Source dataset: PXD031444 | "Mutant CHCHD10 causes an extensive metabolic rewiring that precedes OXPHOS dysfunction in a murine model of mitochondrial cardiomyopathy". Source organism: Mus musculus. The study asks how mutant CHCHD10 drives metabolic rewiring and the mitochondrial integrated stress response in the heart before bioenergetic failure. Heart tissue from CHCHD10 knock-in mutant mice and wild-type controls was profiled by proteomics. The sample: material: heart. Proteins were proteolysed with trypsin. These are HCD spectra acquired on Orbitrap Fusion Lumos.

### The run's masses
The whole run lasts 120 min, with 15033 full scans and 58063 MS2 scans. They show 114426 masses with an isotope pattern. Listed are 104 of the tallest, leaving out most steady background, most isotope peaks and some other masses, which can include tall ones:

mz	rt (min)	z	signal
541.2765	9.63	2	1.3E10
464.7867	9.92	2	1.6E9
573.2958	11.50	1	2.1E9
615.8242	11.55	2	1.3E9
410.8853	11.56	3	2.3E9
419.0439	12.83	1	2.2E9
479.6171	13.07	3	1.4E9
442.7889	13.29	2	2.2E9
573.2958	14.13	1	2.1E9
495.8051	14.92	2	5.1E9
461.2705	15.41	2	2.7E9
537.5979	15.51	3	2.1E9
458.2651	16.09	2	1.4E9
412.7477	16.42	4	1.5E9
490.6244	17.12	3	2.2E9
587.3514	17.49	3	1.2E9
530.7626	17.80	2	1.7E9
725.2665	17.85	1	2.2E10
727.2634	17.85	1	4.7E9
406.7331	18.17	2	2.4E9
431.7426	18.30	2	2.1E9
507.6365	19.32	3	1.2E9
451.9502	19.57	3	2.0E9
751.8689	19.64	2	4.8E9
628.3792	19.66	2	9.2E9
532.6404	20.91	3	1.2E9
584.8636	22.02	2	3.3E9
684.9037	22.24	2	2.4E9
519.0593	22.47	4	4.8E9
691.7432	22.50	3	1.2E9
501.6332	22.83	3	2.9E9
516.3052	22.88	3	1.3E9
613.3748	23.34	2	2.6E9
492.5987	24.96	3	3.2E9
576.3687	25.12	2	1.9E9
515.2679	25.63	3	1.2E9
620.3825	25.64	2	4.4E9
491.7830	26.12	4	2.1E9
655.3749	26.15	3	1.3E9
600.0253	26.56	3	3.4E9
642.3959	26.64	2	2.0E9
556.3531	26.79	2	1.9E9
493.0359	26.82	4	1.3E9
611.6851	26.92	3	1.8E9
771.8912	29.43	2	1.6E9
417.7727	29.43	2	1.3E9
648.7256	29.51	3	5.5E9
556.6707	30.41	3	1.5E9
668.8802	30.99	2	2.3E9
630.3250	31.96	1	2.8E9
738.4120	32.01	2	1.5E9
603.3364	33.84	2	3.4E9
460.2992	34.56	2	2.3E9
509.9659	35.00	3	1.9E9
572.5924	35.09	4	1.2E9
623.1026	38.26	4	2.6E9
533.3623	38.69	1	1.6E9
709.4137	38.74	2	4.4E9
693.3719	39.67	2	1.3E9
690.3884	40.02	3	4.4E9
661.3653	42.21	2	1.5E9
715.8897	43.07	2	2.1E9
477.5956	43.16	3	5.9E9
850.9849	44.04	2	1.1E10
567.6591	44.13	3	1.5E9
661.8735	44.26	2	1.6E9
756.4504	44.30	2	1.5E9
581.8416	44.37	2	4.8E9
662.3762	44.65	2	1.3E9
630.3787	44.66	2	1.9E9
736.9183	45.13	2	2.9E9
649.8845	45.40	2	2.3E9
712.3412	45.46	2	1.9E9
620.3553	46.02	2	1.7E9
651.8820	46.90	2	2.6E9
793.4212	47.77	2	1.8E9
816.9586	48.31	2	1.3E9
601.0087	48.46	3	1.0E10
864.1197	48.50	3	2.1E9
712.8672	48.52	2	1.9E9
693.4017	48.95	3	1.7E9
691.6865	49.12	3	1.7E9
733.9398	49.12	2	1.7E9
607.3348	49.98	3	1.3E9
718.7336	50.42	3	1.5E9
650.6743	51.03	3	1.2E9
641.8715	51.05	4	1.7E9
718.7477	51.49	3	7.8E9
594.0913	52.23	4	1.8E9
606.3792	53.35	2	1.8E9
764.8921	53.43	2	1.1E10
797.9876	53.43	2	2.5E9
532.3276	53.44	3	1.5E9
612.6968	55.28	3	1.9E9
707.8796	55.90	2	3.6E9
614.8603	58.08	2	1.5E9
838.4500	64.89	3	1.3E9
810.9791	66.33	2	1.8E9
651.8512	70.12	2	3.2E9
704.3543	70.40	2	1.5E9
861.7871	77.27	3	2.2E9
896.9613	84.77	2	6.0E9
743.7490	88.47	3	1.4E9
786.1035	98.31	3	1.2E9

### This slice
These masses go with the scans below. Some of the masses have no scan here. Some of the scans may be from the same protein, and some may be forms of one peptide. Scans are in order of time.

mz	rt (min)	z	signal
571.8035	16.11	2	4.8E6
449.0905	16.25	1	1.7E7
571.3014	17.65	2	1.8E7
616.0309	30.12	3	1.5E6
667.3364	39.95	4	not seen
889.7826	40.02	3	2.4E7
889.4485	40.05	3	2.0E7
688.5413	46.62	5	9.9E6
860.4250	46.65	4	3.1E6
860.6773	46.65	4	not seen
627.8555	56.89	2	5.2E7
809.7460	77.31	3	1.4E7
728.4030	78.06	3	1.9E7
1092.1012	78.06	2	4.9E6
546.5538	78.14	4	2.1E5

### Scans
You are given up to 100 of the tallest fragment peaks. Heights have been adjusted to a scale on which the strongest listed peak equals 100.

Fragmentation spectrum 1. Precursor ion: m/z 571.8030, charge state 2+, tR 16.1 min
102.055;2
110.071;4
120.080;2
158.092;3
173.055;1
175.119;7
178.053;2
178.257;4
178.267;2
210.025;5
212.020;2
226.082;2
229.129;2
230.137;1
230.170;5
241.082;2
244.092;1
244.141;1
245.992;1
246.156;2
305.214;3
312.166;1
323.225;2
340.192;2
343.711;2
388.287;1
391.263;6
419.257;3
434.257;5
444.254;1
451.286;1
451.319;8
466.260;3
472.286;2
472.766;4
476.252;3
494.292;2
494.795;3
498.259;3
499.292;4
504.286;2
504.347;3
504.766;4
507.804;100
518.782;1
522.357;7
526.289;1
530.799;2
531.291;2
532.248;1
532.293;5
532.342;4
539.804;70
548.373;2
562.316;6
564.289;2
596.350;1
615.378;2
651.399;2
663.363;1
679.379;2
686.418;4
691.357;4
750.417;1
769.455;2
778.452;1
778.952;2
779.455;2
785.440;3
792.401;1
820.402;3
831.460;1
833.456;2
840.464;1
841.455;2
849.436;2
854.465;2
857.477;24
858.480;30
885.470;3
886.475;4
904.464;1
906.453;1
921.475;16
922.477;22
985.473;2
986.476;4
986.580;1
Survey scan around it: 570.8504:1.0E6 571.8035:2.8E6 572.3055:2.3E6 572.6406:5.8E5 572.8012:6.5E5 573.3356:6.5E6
Marked peaks: 158.092 y_1-NH3+ | 175.119 y_1+ | 229.129 y_2-NH3+ | 246.156 y_2+ | 305.214 whole tag | 391.263 a_1+ | 419.257 b_1+ | 504.347 a_2+ | 532.342 b_2+ | 539.804 p-CH4SO++ | 615.378 b_3-CH4SO+ | 679.379 b_3+ | 686.418 b_4-CH4SO+ | 750.417 b_4+ | 833.456 b_5-CH4SO+
Call: (+304.21)-NLM(+15.99)AM(+15.99)AR (confidence 90%)

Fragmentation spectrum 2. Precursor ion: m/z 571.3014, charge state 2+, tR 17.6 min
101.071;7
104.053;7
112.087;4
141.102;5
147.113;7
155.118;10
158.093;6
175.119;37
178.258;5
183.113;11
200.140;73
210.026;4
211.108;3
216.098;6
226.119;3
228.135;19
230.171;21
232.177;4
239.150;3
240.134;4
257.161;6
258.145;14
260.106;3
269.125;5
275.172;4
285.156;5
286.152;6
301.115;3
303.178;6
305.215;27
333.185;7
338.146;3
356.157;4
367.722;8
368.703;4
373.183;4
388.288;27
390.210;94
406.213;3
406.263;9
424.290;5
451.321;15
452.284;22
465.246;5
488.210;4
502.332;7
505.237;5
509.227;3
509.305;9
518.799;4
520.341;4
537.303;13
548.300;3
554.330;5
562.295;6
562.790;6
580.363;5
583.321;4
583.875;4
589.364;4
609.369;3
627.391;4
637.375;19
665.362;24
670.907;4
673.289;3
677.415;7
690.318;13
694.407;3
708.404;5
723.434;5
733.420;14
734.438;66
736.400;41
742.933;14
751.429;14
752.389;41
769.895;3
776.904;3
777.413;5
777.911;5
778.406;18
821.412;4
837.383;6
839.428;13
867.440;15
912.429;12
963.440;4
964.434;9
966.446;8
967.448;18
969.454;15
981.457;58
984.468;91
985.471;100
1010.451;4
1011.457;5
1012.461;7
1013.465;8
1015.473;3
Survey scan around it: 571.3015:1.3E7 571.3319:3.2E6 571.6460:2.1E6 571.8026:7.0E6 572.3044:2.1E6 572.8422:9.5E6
Marked peaks: 101.071 Q immonium | 112.087 R-NH3 immonium | 158.093 y_1-NH3+ | 175.119 y_1+ | 286.152 y_2-NH3+ | 301.115 int. GQD | 303.178 y_2+ | 305.215 whole tag | 373.183 y_3-NH3+ | 390.210 y_3+ | 424.290 a_1+ | 452.284 b_1+ | 488.210 y_4-NH3+ | 505.237 y_4+ | 509.305 b_2+ | 562.295 p-H2O++ | 562.790 p-NH3++ | 609.369 a_3+ | 673.289 y_6-NH3+ | 690.318 y_6+ | 752.389 b_4+ | 821.412 b_5-H2O+ | 839.428 b_5+
Call: (+304.21)-FGQDSQR (confidence 99%)

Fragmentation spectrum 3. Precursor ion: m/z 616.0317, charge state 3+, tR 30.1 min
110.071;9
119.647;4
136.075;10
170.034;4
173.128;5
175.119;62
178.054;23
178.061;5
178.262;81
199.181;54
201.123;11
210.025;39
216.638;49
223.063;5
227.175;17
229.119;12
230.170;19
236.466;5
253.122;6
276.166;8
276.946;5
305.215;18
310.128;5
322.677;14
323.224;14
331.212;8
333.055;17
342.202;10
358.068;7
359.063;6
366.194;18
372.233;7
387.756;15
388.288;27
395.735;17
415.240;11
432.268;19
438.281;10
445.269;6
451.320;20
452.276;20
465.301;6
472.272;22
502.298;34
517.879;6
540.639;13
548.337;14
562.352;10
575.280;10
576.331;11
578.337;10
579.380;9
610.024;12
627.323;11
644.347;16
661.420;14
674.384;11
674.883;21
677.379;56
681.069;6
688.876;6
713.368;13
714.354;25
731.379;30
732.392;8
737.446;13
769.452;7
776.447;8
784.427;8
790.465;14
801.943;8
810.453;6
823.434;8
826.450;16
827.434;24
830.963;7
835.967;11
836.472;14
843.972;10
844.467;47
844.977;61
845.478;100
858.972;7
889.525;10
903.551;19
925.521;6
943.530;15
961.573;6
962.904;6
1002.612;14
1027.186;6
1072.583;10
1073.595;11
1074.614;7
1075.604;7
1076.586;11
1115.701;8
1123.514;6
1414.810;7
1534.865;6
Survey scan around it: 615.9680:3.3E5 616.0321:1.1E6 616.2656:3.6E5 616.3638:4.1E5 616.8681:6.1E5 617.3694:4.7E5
Marked peaks: 175.119 y_1+ | 199.181 a_2+ | 216.638 y_3++ | 227.175 b_2+ | 305.215 whole tag | 322.677 y_5++ | 342.202 b_3+ | 366.194 y_6++ | 387.756 b_4++ | 415.240 y_3-NH3+ | 432.268 y_3+ | 452.276 b_5++ | 472.272 y_8++ | 502.298 y_10+++ | 540.639 y_11+++ | 578.337 y_12+++ | 610.024 p-H2O+++ | 627.323 y_5-NH3+ | 644.347 y_5+ | 661.420 int. IDK(+304.21) | 677.379 int. DK(+304.21)E | 713.368 y_6-H2O+ | 714.354 y_6-NH3+ | 731.379 y_6+ | 776.447 int. DK(+304.21)EV | 790.465 int. IDK(+304.21)E | 801.943 y_11-NH3++ | 810.453 y_11++ | 826.450 y_7-H2O+ | 827.434 y_7-NH3+ | 844.467 y_7+ | 903.551 b_5+ | 925.521 y_8-H2O+ | 943.530 y_8+ | 1002.612 b_6+ | 1072.583 y_9+ | 1073.595 y_9+ 13C | 1115.701 b_7+ | 1414.810 b_10+
Call: LIDK(+304.21)EVISPDTRR (confidence 99%)

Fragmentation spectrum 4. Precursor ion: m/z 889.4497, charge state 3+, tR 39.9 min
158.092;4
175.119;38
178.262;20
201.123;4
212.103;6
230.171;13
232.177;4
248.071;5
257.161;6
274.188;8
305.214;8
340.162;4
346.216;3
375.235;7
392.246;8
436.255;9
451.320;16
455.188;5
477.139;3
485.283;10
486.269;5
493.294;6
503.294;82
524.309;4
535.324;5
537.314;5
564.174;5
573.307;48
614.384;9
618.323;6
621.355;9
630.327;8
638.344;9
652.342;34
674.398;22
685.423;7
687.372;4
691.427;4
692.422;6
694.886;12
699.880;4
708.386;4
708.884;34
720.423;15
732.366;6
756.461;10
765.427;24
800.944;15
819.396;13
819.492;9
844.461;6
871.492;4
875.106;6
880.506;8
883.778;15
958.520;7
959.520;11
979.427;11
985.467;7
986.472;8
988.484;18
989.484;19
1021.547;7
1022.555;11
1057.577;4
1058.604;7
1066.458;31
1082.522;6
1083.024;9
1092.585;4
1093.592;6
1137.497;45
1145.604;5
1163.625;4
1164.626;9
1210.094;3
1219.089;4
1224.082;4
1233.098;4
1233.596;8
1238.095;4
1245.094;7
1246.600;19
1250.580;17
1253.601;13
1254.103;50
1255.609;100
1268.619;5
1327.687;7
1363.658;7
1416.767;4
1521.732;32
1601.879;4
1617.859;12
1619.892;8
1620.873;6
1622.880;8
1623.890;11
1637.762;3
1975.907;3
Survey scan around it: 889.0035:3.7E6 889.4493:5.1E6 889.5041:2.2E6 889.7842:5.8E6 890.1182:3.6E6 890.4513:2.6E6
Marked peaks: 158.092 y_1-NH3+ | 175.119 y_1+ | 201.123 int. TV | 212.103 int. PN | 248.071 int. SC(+57.02) | 257.161 y_2-NH3+ | 274.188 y_2+ | 305.214 whole tag | 340.162 int. PNQ | 346.216 b_3++ | 375.235 y_3+ | 436.255 b_1+ | 455.188 int. PNQD | 477.139 int. C(+57.02)SND | 485.283 y_4-H2O+ | 486.269 y_4-NH3+ | 503.294 y_4+ | 535.324 b_2+ | 573.307 b_7++ | 618.323 y_5+ | 652.342 b_9++ | 674.398 b_3-NH3+ | 691.427 b_3+ | 699.880 b_10-H2O++ | 708.884 b_10++ | 732.366 y_6+ | 765.427 b_11++ | 800.944 b_12++ | 819.396 y_7+ | 844.461 b_13++ | 883.778 p-NH3+++ | 979.427 y_8+ | 1066.458 y_9+ | 1082.522 b_17++ | 1083.024 b_17++ 13C | 1137.497 y_10+ | 1145.604 b_7+ | 1238.095 b_20-NH3++ | 1250.580 y_11+ | 1363.658 y_12+ | 1416.767 b_10+ | 1521.732 y_14+ | 1975.907 y_18+
Call: (+304.21)-MVRPNQDGTLIASC(+57.02)SNDQTVR (confidence 99%)
Probably mixed in: (+304.21)-STQVVSDAAYK(+304.21) (2+, m/z 889.00): 451.320 y_1+ | 493.294 b_2+ | 614.384 y_2+ | 621.355 b_3+ | 685.423 y_3+ | 720.423 b_4+ | 756.461 y_4+ | 819.492 b_5+ | 958.520 y_6+ | 1021.547 b_7+ | 1092.585 b_8+ | 1163.625 b_9+

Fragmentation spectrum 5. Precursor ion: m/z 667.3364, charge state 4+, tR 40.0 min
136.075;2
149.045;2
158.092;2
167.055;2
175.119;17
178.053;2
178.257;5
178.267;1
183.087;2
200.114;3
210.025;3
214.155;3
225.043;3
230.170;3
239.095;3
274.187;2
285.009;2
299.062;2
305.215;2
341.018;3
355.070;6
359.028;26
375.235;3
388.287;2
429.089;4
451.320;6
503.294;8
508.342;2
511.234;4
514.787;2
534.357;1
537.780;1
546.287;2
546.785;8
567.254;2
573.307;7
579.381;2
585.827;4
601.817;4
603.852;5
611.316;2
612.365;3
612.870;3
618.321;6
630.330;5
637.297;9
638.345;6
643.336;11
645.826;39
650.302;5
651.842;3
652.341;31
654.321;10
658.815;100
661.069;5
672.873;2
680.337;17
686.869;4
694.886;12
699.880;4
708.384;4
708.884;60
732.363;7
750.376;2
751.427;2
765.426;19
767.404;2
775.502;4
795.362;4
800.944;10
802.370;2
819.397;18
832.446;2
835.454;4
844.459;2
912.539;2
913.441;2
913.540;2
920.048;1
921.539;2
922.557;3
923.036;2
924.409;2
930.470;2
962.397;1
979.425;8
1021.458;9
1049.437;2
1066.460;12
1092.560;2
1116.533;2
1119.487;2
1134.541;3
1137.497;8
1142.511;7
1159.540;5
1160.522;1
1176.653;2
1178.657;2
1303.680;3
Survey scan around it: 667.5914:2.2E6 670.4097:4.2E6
The same neutral mass as scan 4, at another charge and at about the same time. The peaks in common include scan 4's y_3+, y_4+, y_5+, y_6+, y_7+, y_8+, y_9+ and y_10+.
Marked peaks: 158.092 y_1-NH3+ | 175.119 y_1+ | 274.187 y_2+ | 305.215 whole tag | 375.235 y_3+ | 503.294 y_4+ | 573.307 b_7++ | 601.817 b_8++ | 618.321 y_5+ | 643.336 b_9-H2O++ | 652.341 b_9++ | 699.880 b_10-H2O++ | 708.884 b_10++ | 732.363 y_6+ | 765.426 b_11++ | 800.944 b_12++ | 802.370 y_7-NH3+ | 819.397 y_7+ | 835.454 b_13-H2O++ | 844.459 b_13++ | 962.397 y_8-NH3+ | 979.425 y_8+ | 1049.437 y_9-NH3+ | 1066.460 y_9+ | 1119.487 y_10-H2O+ | 1137.497 y_10+ | 1303.680 b_9+
Call: (+304.21)-MVRPNQDGTLIASC(+57.02)SNDQTVR (confidence 99%)

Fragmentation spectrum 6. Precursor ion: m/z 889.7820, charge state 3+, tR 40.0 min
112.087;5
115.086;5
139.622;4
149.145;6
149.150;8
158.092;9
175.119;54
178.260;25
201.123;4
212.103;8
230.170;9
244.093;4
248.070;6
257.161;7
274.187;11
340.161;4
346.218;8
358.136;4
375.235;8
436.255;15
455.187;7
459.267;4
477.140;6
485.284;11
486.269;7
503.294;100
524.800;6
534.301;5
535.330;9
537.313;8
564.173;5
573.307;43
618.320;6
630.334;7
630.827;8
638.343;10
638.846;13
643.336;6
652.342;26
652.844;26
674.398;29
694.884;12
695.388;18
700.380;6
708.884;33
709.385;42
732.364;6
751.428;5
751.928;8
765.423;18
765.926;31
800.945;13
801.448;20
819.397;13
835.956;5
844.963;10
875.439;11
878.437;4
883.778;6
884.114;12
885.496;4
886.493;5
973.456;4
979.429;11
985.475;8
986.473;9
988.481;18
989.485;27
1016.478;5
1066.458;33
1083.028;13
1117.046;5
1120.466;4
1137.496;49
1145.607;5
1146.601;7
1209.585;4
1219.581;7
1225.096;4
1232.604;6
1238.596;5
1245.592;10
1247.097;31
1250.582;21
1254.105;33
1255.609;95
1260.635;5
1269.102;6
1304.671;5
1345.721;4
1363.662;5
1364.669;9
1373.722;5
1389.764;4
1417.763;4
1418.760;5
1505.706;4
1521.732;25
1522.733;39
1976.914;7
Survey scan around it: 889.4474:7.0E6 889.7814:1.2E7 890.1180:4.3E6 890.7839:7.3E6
Marked peaks: 112.087 R-NH3 immonium | 158.092 y_1-NH3+ | 175.119 y_1+ | 201.123 int. TV | 212.103 int. PN | 244.093 int. QD | 248.070 int. SC(+57.02) | 257.161 y_2-NH3+ | 274.187 y_2+ | 340.161 int. PNQ | 346.218 b_3++ | 358.136 int. NQD | 375.235 y_3+ | 436.255 b_1+ | 455.187 int. PNQD | 477.140 int. C(+57.02)SND | 485.284 y_4-H2O+ | 486.269 y_4-NH3+ | 503.294 y_4+ | 573.307 b_7++ | 618.320 y_5+ | 643.336 b_9-H2O++ | 652.342 b_9++ | 652.844 b_9++ 13C | 674.398 b_3-NH3+ | 708.884 b_10++ | 709.385 b_10++ 13C | 732.364 y_6+ | 765.423 b_11++ | 765.926 b_11++ 13C | 800.945 b_12++ | 801.448 b_12++ 13C | 819.397 y_7+ | 883.778 p-NH3+++ | 884.114 p-NH3+++ 13C | 885.496 b_5-NH3+ | 886.493 b_5-NH3+ 13C | 979.429 y_8+ | 1066.458 y_9+ | 1120.466 y_10-NH3+ | 1137.496 y_10+ | 1145.607 b_7+ | 1146.601 b_7+ 13C | 1250.582 y_11+ | 1363.662 y_12+ | 1364.669 y_12+ 13C | 1521.732 y_14+ | 1522.733 y_14+ 13C
Call: (+304.21)-MVRPNQDGTLIASC(+57.02)SNDQTVR selected as M+1 (confidence 85%); or something else (confidence 15%)

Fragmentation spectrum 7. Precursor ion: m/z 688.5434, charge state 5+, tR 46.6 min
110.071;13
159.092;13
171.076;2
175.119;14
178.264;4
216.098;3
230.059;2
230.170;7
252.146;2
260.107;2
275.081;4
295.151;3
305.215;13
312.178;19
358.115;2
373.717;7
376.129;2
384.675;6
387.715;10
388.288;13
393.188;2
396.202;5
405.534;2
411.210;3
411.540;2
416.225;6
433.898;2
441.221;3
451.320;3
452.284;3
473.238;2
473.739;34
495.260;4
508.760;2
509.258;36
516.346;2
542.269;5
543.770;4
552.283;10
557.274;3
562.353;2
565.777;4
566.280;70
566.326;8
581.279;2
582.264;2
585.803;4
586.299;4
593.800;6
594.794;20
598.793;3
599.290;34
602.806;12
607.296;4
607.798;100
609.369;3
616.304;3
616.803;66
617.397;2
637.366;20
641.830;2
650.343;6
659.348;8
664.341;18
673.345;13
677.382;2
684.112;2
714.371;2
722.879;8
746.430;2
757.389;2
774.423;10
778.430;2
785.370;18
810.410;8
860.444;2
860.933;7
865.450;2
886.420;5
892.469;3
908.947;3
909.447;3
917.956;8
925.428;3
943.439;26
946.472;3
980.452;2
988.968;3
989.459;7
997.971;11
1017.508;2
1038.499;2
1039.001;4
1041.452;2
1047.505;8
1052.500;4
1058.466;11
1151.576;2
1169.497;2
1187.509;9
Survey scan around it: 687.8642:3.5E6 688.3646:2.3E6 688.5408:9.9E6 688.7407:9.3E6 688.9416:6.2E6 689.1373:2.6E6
Marked peaks: 110.071 H immonium | 159.092 W immonium | 175.119 y_1+ | 216.098 int. NT | 260.107 int. VC(+57.02) | 275.081 int. C(+57.02)N | 295.151 y_2-NH3+ | 305.215 whole tag | 312.178 y_2+ | 358.115 int. C(+57.02)NT-H2O | 376.129 int. C(+57.02)NT | 384.675 y_6-NH3++ | 387.715 b_4++ | 393.188 y_6++ | 416.225 b_5++ | 441.221 y_3+ | 452.284 b_1+ | 473.739 b_6++ | 509.258 b_7++ | 542.269 y_4+ | 557.274 b_8-H2O++ | 562.353 int. K(+304.21)E | 566.280 b_8++ | 566.326 b_2+ | 581.279 y_5-H2O+ | 582.264 y_5-NH3+ | 599.290 y_5+ | 607.798 b_9-H2O++ | 609.369 a_3+ | 616.803 b_9++ | 637.366 b_3+ | 664.341 b_10-H2O++ | 673.345 b_10++ | 677.382 int. K(+304.21)ED | 714.371 b_11-NH3++ | 722.879 b_11++ | 746.430 a_4+ | 757.389 b_4-NH3+ | 774.423 b_4+ | 778.430 int. TK(+304.21)ED | 785.370 y_6+ | 810.410 y_11++ | 860.933 y_12++ | 886.420 y_7+ | 908.947 y_13-H2O++ | 909.447 y_13-NH3++ | 917.956 y_13++ | 925.428 y_8-H2O+ | 943.439 y_8+ | 946.472 b_6+ | 988.968 y_14-H2O++ | 989.459 y_14-NH3++ | 997.971 y_14++ | 1017.508 b_7+ | 1038.499 y_15-H2O++ | 1039.001 y_15-NH3++ | 1047.505 y_15++ | 1058.466 y_9+ | 1169.497 y_10-H2O+ | 1187.509 y_10+
Call: (+304.21)-FNAHGDANTIVC(+57.02)NTK(+304.21)EDGTWGTEHR (confidence 99%)

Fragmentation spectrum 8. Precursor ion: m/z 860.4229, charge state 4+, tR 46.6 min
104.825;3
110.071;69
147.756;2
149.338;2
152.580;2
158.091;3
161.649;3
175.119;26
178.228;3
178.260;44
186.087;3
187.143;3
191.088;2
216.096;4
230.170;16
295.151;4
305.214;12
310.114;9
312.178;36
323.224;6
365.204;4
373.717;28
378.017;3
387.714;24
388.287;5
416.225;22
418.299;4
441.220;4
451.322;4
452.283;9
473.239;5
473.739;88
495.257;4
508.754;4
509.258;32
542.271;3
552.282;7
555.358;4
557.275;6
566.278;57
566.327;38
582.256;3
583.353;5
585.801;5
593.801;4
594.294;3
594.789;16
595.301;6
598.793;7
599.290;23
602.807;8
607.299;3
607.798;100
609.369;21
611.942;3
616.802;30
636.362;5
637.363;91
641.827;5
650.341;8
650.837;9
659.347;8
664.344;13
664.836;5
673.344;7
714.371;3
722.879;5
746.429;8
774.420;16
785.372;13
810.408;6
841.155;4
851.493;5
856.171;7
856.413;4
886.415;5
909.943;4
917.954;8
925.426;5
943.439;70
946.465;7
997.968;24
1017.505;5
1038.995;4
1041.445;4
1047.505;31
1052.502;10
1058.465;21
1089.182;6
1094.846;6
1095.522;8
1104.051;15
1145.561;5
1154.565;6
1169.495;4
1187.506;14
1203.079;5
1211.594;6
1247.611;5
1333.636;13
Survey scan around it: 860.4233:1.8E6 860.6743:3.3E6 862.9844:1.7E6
The same neutral mass as scan 7, at another charge and at about the same time. Shared peaks include that scan's y_7+, y_8+, y_9+, y_10+, y_11++, y_13++, y_14++ and y_15++.
Marked peaks: 110.071 H immonium | 158.091 y_1-NH3+ | 175.119 y_1+ | 186.087 int. NA | 216.096 int. NT | 295.151 y_2-NH3+ | 305.214 whole tag | 310.114 int. HGD | 312.178 y_2+ | 387.714 b_4++ | 416.225 b_5++ | 441.220 y_3+ | 452.283 b_1+ | 473.739 b_6++ | 509.258 b_7++ | 542.271 y_4+ | 557.275 b_8-H2O++ | 566.278 b_8++ | 566.327 b_2+ | 599.290 y_5+ | 607.798 b_9-H2O++ | 609.369 a_3+ | 616.802 b_9++ | 637.363 b_3+ | 664.344 b_10-H2O++ | 664.836 b_10-NH3++ | 673.344 b_10++ | 714.371 b_11-NH3++ | 722.879 b_11++ | 746.429 a_4+ | 774.420 b_4+ | 785.372 y_6+ | 810.408 y_11++ | 856.171 p-NH3++++ | 886.415 y_7+ | 917.954 y_13++ | 925.426 y_8-H2O+ | 943.439 y_8+ | 946.465 b_6+ | 997.968 y_14++ | 1017.505 b_7+ | 1038.995 y_15-NH3++ | 1041.445 y_9-NH3+ | 1047.505 y_15++ | 1058.465 y_9+ | 1095.522 y_16-NH3++ | 1104.051 y_16++ | 1145.561 y_17-H2O++ | 1154.565 y_17++ | 1169.495 y_10-H2O+ | 1187.506 y_10+ | 1203.079 y_18-NH3++ | 1211.594 y_18++
Call: (+304.21)-FNAHGDANTIVC(+57.02)NTK(+304.21)EDGTWGTEHR (confidence 99%)

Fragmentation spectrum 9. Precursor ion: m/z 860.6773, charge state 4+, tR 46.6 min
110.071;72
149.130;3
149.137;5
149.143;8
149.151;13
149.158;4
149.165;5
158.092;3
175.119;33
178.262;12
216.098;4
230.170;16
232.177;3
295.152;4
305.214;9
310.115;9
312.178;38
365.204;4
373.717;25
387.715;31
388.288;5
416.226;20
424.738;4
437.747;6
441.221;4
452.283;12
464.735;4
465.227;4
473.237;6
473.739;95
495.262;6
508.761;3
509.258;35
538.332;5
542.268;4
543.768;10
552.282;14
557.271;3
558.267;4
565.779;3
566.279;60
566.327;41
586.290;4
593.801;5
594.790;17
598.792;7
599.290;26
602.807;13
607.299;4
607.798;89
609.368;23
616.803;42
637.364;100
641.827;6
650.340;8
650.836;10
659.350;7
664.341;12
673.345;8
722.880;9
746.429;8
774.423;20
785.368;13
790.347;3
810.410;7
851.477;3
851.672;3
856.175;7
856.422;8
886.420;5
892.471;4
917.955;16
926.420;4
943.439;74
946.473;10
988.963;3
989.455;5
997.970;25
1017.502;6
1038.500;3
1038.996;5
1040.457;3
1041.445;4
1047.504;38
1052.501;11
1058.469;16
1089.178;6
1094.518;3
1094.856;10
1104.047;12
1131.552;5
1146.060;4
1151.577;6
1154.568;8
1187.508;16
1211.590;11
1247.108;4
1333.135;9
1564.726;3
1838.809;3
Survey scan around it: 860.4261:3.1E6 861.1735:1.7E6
Marked peaks: 110.071 H immonium | 158.092 y_1-NH3+ | 175.119 y_1+ | 216.098 int. NT | 295.152 y_2-NH3+ | 305.214 whole tag | 310.115 int. HGD | 312.178 y_2+ | 387.715 b_4++ | 416.226 b_5++ | 441.221 y_3+ | 452.283 b_1+ | 464.735 b_6-H2O++ | 465.227 b_6-NH3++ | 473.739 b_6++ | 509.258 b_7++ | 538.332 a_2+ | 542.268 y_4+ | 557.271 b_8-H2O++ | 566.279 b_8++ | 566.327 b_2+ | 599.290 y_5+ | 607.798 b_9-H2O++ | 609.368 a_3+ | 616.803 b_9++ | 637.364 b_3+ | 664.341 b_10-H2O++ | 673.345 b_10++ | 722.880 b_11++ | 746.429 a_4+ | 774.423 b_4+ | 785.368 y_6+ | 810.410 y_11++ | 856.175 p-NH3++++ | 856.422 p-NH3++++ 13C | 886.420 y_7+ | 917.955 y_13++ | 926.420 y_8-NH3+ | 943.439 y_8+ | 946.473 b_6+ | 988.963 y_14-H2O++ | 989.455 y_14-NH3++ | 997.970 y_14++ | 1017.502 b_7+ | 1038.500 y_15-H2O++ | 1038.996 y_15-NH3++ | 1040.457 y_9-H2O+ | 1041.445 y_9-NH3+ | 1047.504 y_15++ | 1058.469 y_9+ | 1104.047 y_16++ | 1131.552 b_8+ | 1146.060 y_17-NH3++ | 1154.568 y_17++ | 1187.508 y_10+ | 1211.590 y_18++ | 1247.108 y_19++ | 1333.135 y_21++
Call: (+304.21)-FNAHGDANTIVC(+57.02)NTK(+304.21)EDGTWGTEHR selected as M+1 (confidence 99%)

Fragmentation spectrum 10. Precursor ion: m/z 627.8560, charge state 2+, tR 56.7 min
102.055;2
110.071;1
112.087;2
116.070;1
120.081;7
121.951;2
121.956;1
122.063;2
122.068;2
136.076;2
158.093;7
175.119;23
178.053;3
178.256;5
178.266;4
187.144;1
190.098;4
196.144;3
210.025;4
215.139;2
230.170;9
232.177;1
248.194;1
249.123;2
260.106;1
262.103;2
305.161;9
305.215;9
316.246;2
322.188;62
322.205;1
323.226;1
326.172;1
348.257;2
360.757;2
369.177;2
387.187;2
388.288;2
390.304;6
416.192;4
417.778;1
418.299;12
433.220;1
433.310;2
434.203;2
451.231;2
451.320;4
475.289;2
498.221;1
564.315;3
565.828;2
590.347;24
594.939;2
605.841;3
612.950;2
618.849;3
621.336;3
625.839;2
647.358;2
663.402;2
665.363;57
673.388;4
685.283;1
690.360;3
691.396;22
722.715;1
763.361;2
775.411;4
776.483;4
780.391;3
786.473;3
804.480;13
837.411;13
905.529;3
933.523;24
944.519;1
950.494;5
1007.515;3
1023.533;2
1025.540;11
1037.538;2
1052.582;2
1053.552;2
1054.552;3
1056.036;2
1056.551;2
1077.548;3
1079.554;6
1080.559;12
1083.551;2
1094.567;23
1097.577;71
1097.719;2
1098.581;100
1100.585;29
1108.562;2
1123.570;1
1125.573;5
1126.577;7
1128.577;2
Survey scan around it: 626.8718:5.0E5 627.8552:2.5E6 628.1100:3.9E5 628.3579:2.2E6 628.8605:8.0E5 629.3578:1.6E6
Marked peaks: 102.055 E immonium | 112.087 R-NH3 immonium | 120.081 F immonium | 158.093 y_1-NH3+ | 175.119 y_1+ | 187.144 int. TI-CO | 215.139 int. TI | 305.161 y_2-NH3+ | 305.215 whole tag | 322.188 y_2+ | 387.187 int. GDTI | 390.304 a_1+ | 418.299 b_1+ | 433.220 y_3-H2O+ | 434.203 y_3-NH3+ | 451.231 y_3+ | 564.315 y_4+ | 590.347 b_3+ | 618.849 p-H2O++ | 647.358 y_5-H2O+ | 663.402 a_4+ | 665.363 y_5+ | 673.388 b_4-H2O+ | 691.396 b_4+ | 763.361 y_6-NH3+ | 776.483 a_5+ | 780.391 y_6+ | 786.473 b_5-H2O+ | 804.480 b_5+ | 837.411 y_7+ | 905.529 a_6+ | 933.523 b_6+
Call: (+304.21)-IGDTIEFR (confidence 99%)

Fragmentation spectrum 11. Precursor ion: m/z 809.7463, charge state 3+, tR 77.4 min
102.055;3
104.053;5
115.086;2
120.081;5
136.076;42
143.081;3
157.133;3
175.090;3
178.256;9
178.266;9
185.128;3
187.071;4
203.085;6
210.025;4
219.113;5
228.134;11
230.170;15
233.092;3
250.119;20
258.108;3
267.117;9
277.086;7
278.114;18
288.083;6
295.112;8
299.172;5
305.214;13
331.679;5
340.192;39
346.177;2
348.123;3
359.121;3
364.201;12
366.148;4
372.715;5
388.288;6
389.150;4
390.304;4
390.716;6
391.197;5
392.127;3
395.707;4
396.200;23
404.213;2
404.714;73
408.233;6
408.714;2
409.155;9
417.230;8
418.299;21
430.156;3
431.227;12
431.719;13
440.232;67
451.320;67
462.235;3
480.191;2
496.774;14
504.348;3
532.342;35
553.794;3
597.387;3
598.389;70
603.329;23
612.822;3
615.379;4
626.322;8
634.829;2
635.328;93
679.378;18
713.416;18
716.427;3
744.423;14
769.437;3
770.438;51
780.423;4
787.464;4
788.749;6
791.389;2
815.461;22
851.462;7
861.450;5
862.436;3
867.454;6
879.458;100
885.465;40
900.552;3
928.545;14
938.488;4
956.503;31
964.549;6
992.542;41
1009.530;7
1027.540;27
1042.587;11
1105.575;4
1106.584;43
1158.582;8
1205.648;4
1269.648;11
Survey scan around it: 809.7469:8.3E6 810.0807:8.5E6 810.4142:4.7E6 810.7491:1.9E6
Marked peaks: 102.055 E immonium | 104.053 M immonium | 115.086 int. AA-CO | 120.081 F immonium | 136.076 Y immonium | 143.081 int. AA | 157.133 int. AI-CO | 175.090 int. MA-CO | 185.128 int. AI | 187.071 int. AD | 203.085 int. MA | 228.134 int. IN | 250.119 int. NY-CO | 258.108 int. AAD | 267.117 int. YM-CO | 277.086 int. M(+15.99)E | 278.114 int. NY | 288.083 int. DGD | 295.112 int. YM | 299.172 int. AIN | 305.214 whole tag | 348.123 int. M(+15.99)EA | 359.121 int. ADGD | 366.148 int. YMA | 389.150 int. MAAD | 390.304 a_1+ | 391.197 int. INY | 409.155 int. NYM | 418.299 b_1+ | 451.320 y_1+ | 462.235 int. AINY | 480.191 int. NYMA | 504.348 a_2+ | 532.342 b_2+ | 598.389 y_2+ | 615.379 b_3-CH4SO+ | 679.378 b_3+ | 713.416 y_3+ | 744.423 b_4-CH4SO+ | 770.438 y_4+ | 791.389 b_4-NH3+ | 815.461 b_5-CH4SO+ | 851.462 a_5+ | 861.450 b_5-H2O+ | 862.436 b_5-NH3+ | 867.454 y_5-H2O+ | 879.458 b_5+ | 885.465 y_5+ | 928.545 b_6-CH4SO+ | 938.488 y_6-H2O+ | 956.503 y_6+ | 964.549 a_6+ | 992.542 b_6+ | 1009.530 y_7-H2O+ | 1027.540 y_7+ | 1042.587 b_7-CH4SO+ | 1106.584 b_7+ | 1158.582 y_8+ | 1205.648 b_8-CH4SO+ | 1269.648 b_8+
Call: (+304.21)-LNM(+15.99)EAINYMAADGDFK(+304.21) (confidence 99%)

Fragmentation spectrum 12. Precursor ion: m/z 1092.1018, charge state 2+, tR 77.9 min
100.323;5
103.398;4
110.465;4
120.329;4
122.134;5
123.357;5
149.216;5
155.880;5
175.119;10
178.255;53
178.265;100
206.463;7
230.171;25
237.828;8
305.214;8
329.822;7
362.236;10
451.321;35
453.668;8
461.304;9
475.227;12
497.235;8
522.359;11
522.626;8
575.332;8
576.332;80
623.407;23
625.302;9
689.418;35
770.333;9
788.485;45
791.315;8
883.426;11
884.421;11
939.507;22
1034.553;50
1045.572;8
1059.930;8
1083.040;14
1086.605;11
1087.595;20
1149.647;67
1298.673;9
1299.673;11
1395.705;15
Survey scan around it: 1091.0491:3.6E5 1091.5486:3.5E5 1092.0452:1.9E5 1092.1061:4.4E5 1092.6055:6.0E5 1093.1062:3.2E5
Marked peaks: 305.214 whole tag | 362.236 b_1+ | 451.321 y_1+ | 461.304 b_2+ | 522.359 y_2+ | 575.332 y_9++ | 576.332 b_3+ | 623.407 y_3+ | 689.418 b_4+ | 788.485 b_5+ | 939.507 y_7+ | 1034.553 b_7+ | 1149.647 y_9+ | 1395.705 y_11+
Call: (+304.21)-GVDIVMDPLGGSDTAK(+304.21) (confidence 99%)

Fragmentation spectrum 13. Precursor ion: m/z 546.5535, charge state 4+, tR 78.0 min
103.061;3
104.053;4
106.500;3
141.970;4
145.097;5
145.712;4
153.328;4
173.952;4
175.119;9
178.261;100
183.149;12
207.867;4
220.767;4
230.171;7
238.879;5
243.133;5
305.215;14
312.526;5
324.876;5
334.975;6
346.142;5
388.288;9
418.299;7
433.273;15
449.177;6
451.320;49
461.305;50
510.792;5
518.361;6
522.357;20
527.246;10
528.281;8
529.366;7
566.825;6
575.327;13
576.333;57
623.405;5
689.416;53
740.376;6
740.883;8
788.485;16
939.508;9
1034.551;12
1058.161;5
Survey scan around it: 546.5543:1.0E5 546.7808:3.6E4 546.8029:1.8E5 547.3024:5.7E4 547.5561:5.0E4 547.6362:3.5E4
Same neutral mass as scan 12, at another charge and at about the same time. Recurring here: scan 12's b_4+, b_5+, b_7+, y_1+, y_2+, y_3+, y_7+ and y_9++.
Marked peaks: 104.053 M immonium | 305.215 whole tag | 346.142 int. VMD | 451.320 y_1+ | 461.305 b_2+ | 522.357 y_2+ | 527.246 int. PLGGSD | 575.327 y_9++ | 576.333 b_3+ | 623.405 y_3+ | 689.416 b_4+ | 788.485 b_5+ | 939.508 y_7+ | 1034.551 b_7+
Call: (+304.21)-GVDIVMDPLGGSDTAK(+304.21) (confidence 99%)

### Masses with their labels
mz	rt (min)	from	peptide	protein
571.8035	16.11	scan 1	(+304.21)-NLM(+15.99)AM(+15.99)AR	Vat1
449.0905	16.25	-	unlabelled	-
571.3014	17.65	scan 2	(+304.21)-FGQDSQR	Nudt13
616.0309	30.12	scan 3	LIDK(+304.21)EVISPDTRR	Cyb5r3
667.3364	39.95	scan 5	(+304.21)-MVRPNQDGTLIASC(+57.02)SNDQTVR	Pafah1b1
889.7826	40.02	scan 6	(+304.21)-MVRPNQDGTLIASC(+57.02)SNDQTVR selected as M+1	Pafah1b1
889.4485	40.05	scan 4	(+304.21)-MVRPNQDGTLIASC(+57.02)SNDQTVR	Pafah1b1
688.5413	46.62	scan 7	(+304.21)-FNAHGDANTIVC(+57.02)NTK(+304.21)EDGTWGTEHR	Lgals1
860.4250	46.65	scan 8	(+304.21)-FNAHGDANTIVC(+57.02)NTK(+304.21)EDGTWGTEHR	Lgals1
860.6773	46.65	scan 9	(+304.21)-FNAHGDANTIVC(+57.02)NTK(+304.21)EDGTWGTEHR selected as M+1	Lgals1
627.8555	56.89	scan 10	(+304.21)-IGDTIEFR	Cyb5r3
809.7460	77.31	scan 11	(+304.21)-LNM(+15.99)EAINYMAADGDFK(+304.21)	Lgals1
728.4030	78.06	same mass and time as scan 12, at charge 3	(+304.21)-GVDIVMDPLGGSDTAK(+304.21)	Vat1
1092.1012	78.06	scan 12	(+304.21)-GVDIVMDPLGGSDTAK(+304.21)	Vat1
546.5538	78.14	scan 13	(+304.21)-GVDIVMDPLGGSDTAK(+304.21)	Vat1

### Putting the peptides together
- Scans 1, 12 and 13: 2 peptides of Synaptic vesicle membrane protein VAT-1 homolog (Vat1, Q62465). These scans cover residues 269-284 and 310-316 of its 406 residues.
- Scans 3 and 10: 2 peptides of NADH-cytochrome b5 reductase 3 (Cyb5r3, Q9DCN2). These scans cover residues 47-59 and 136-143 of its 301 residues.
- Scans 7, 8, 9 and 11: 2 peptides of Galectin-1 (Lgals1, P16045). These scans cover residues 50-74 and 113-128 of its 135 residues.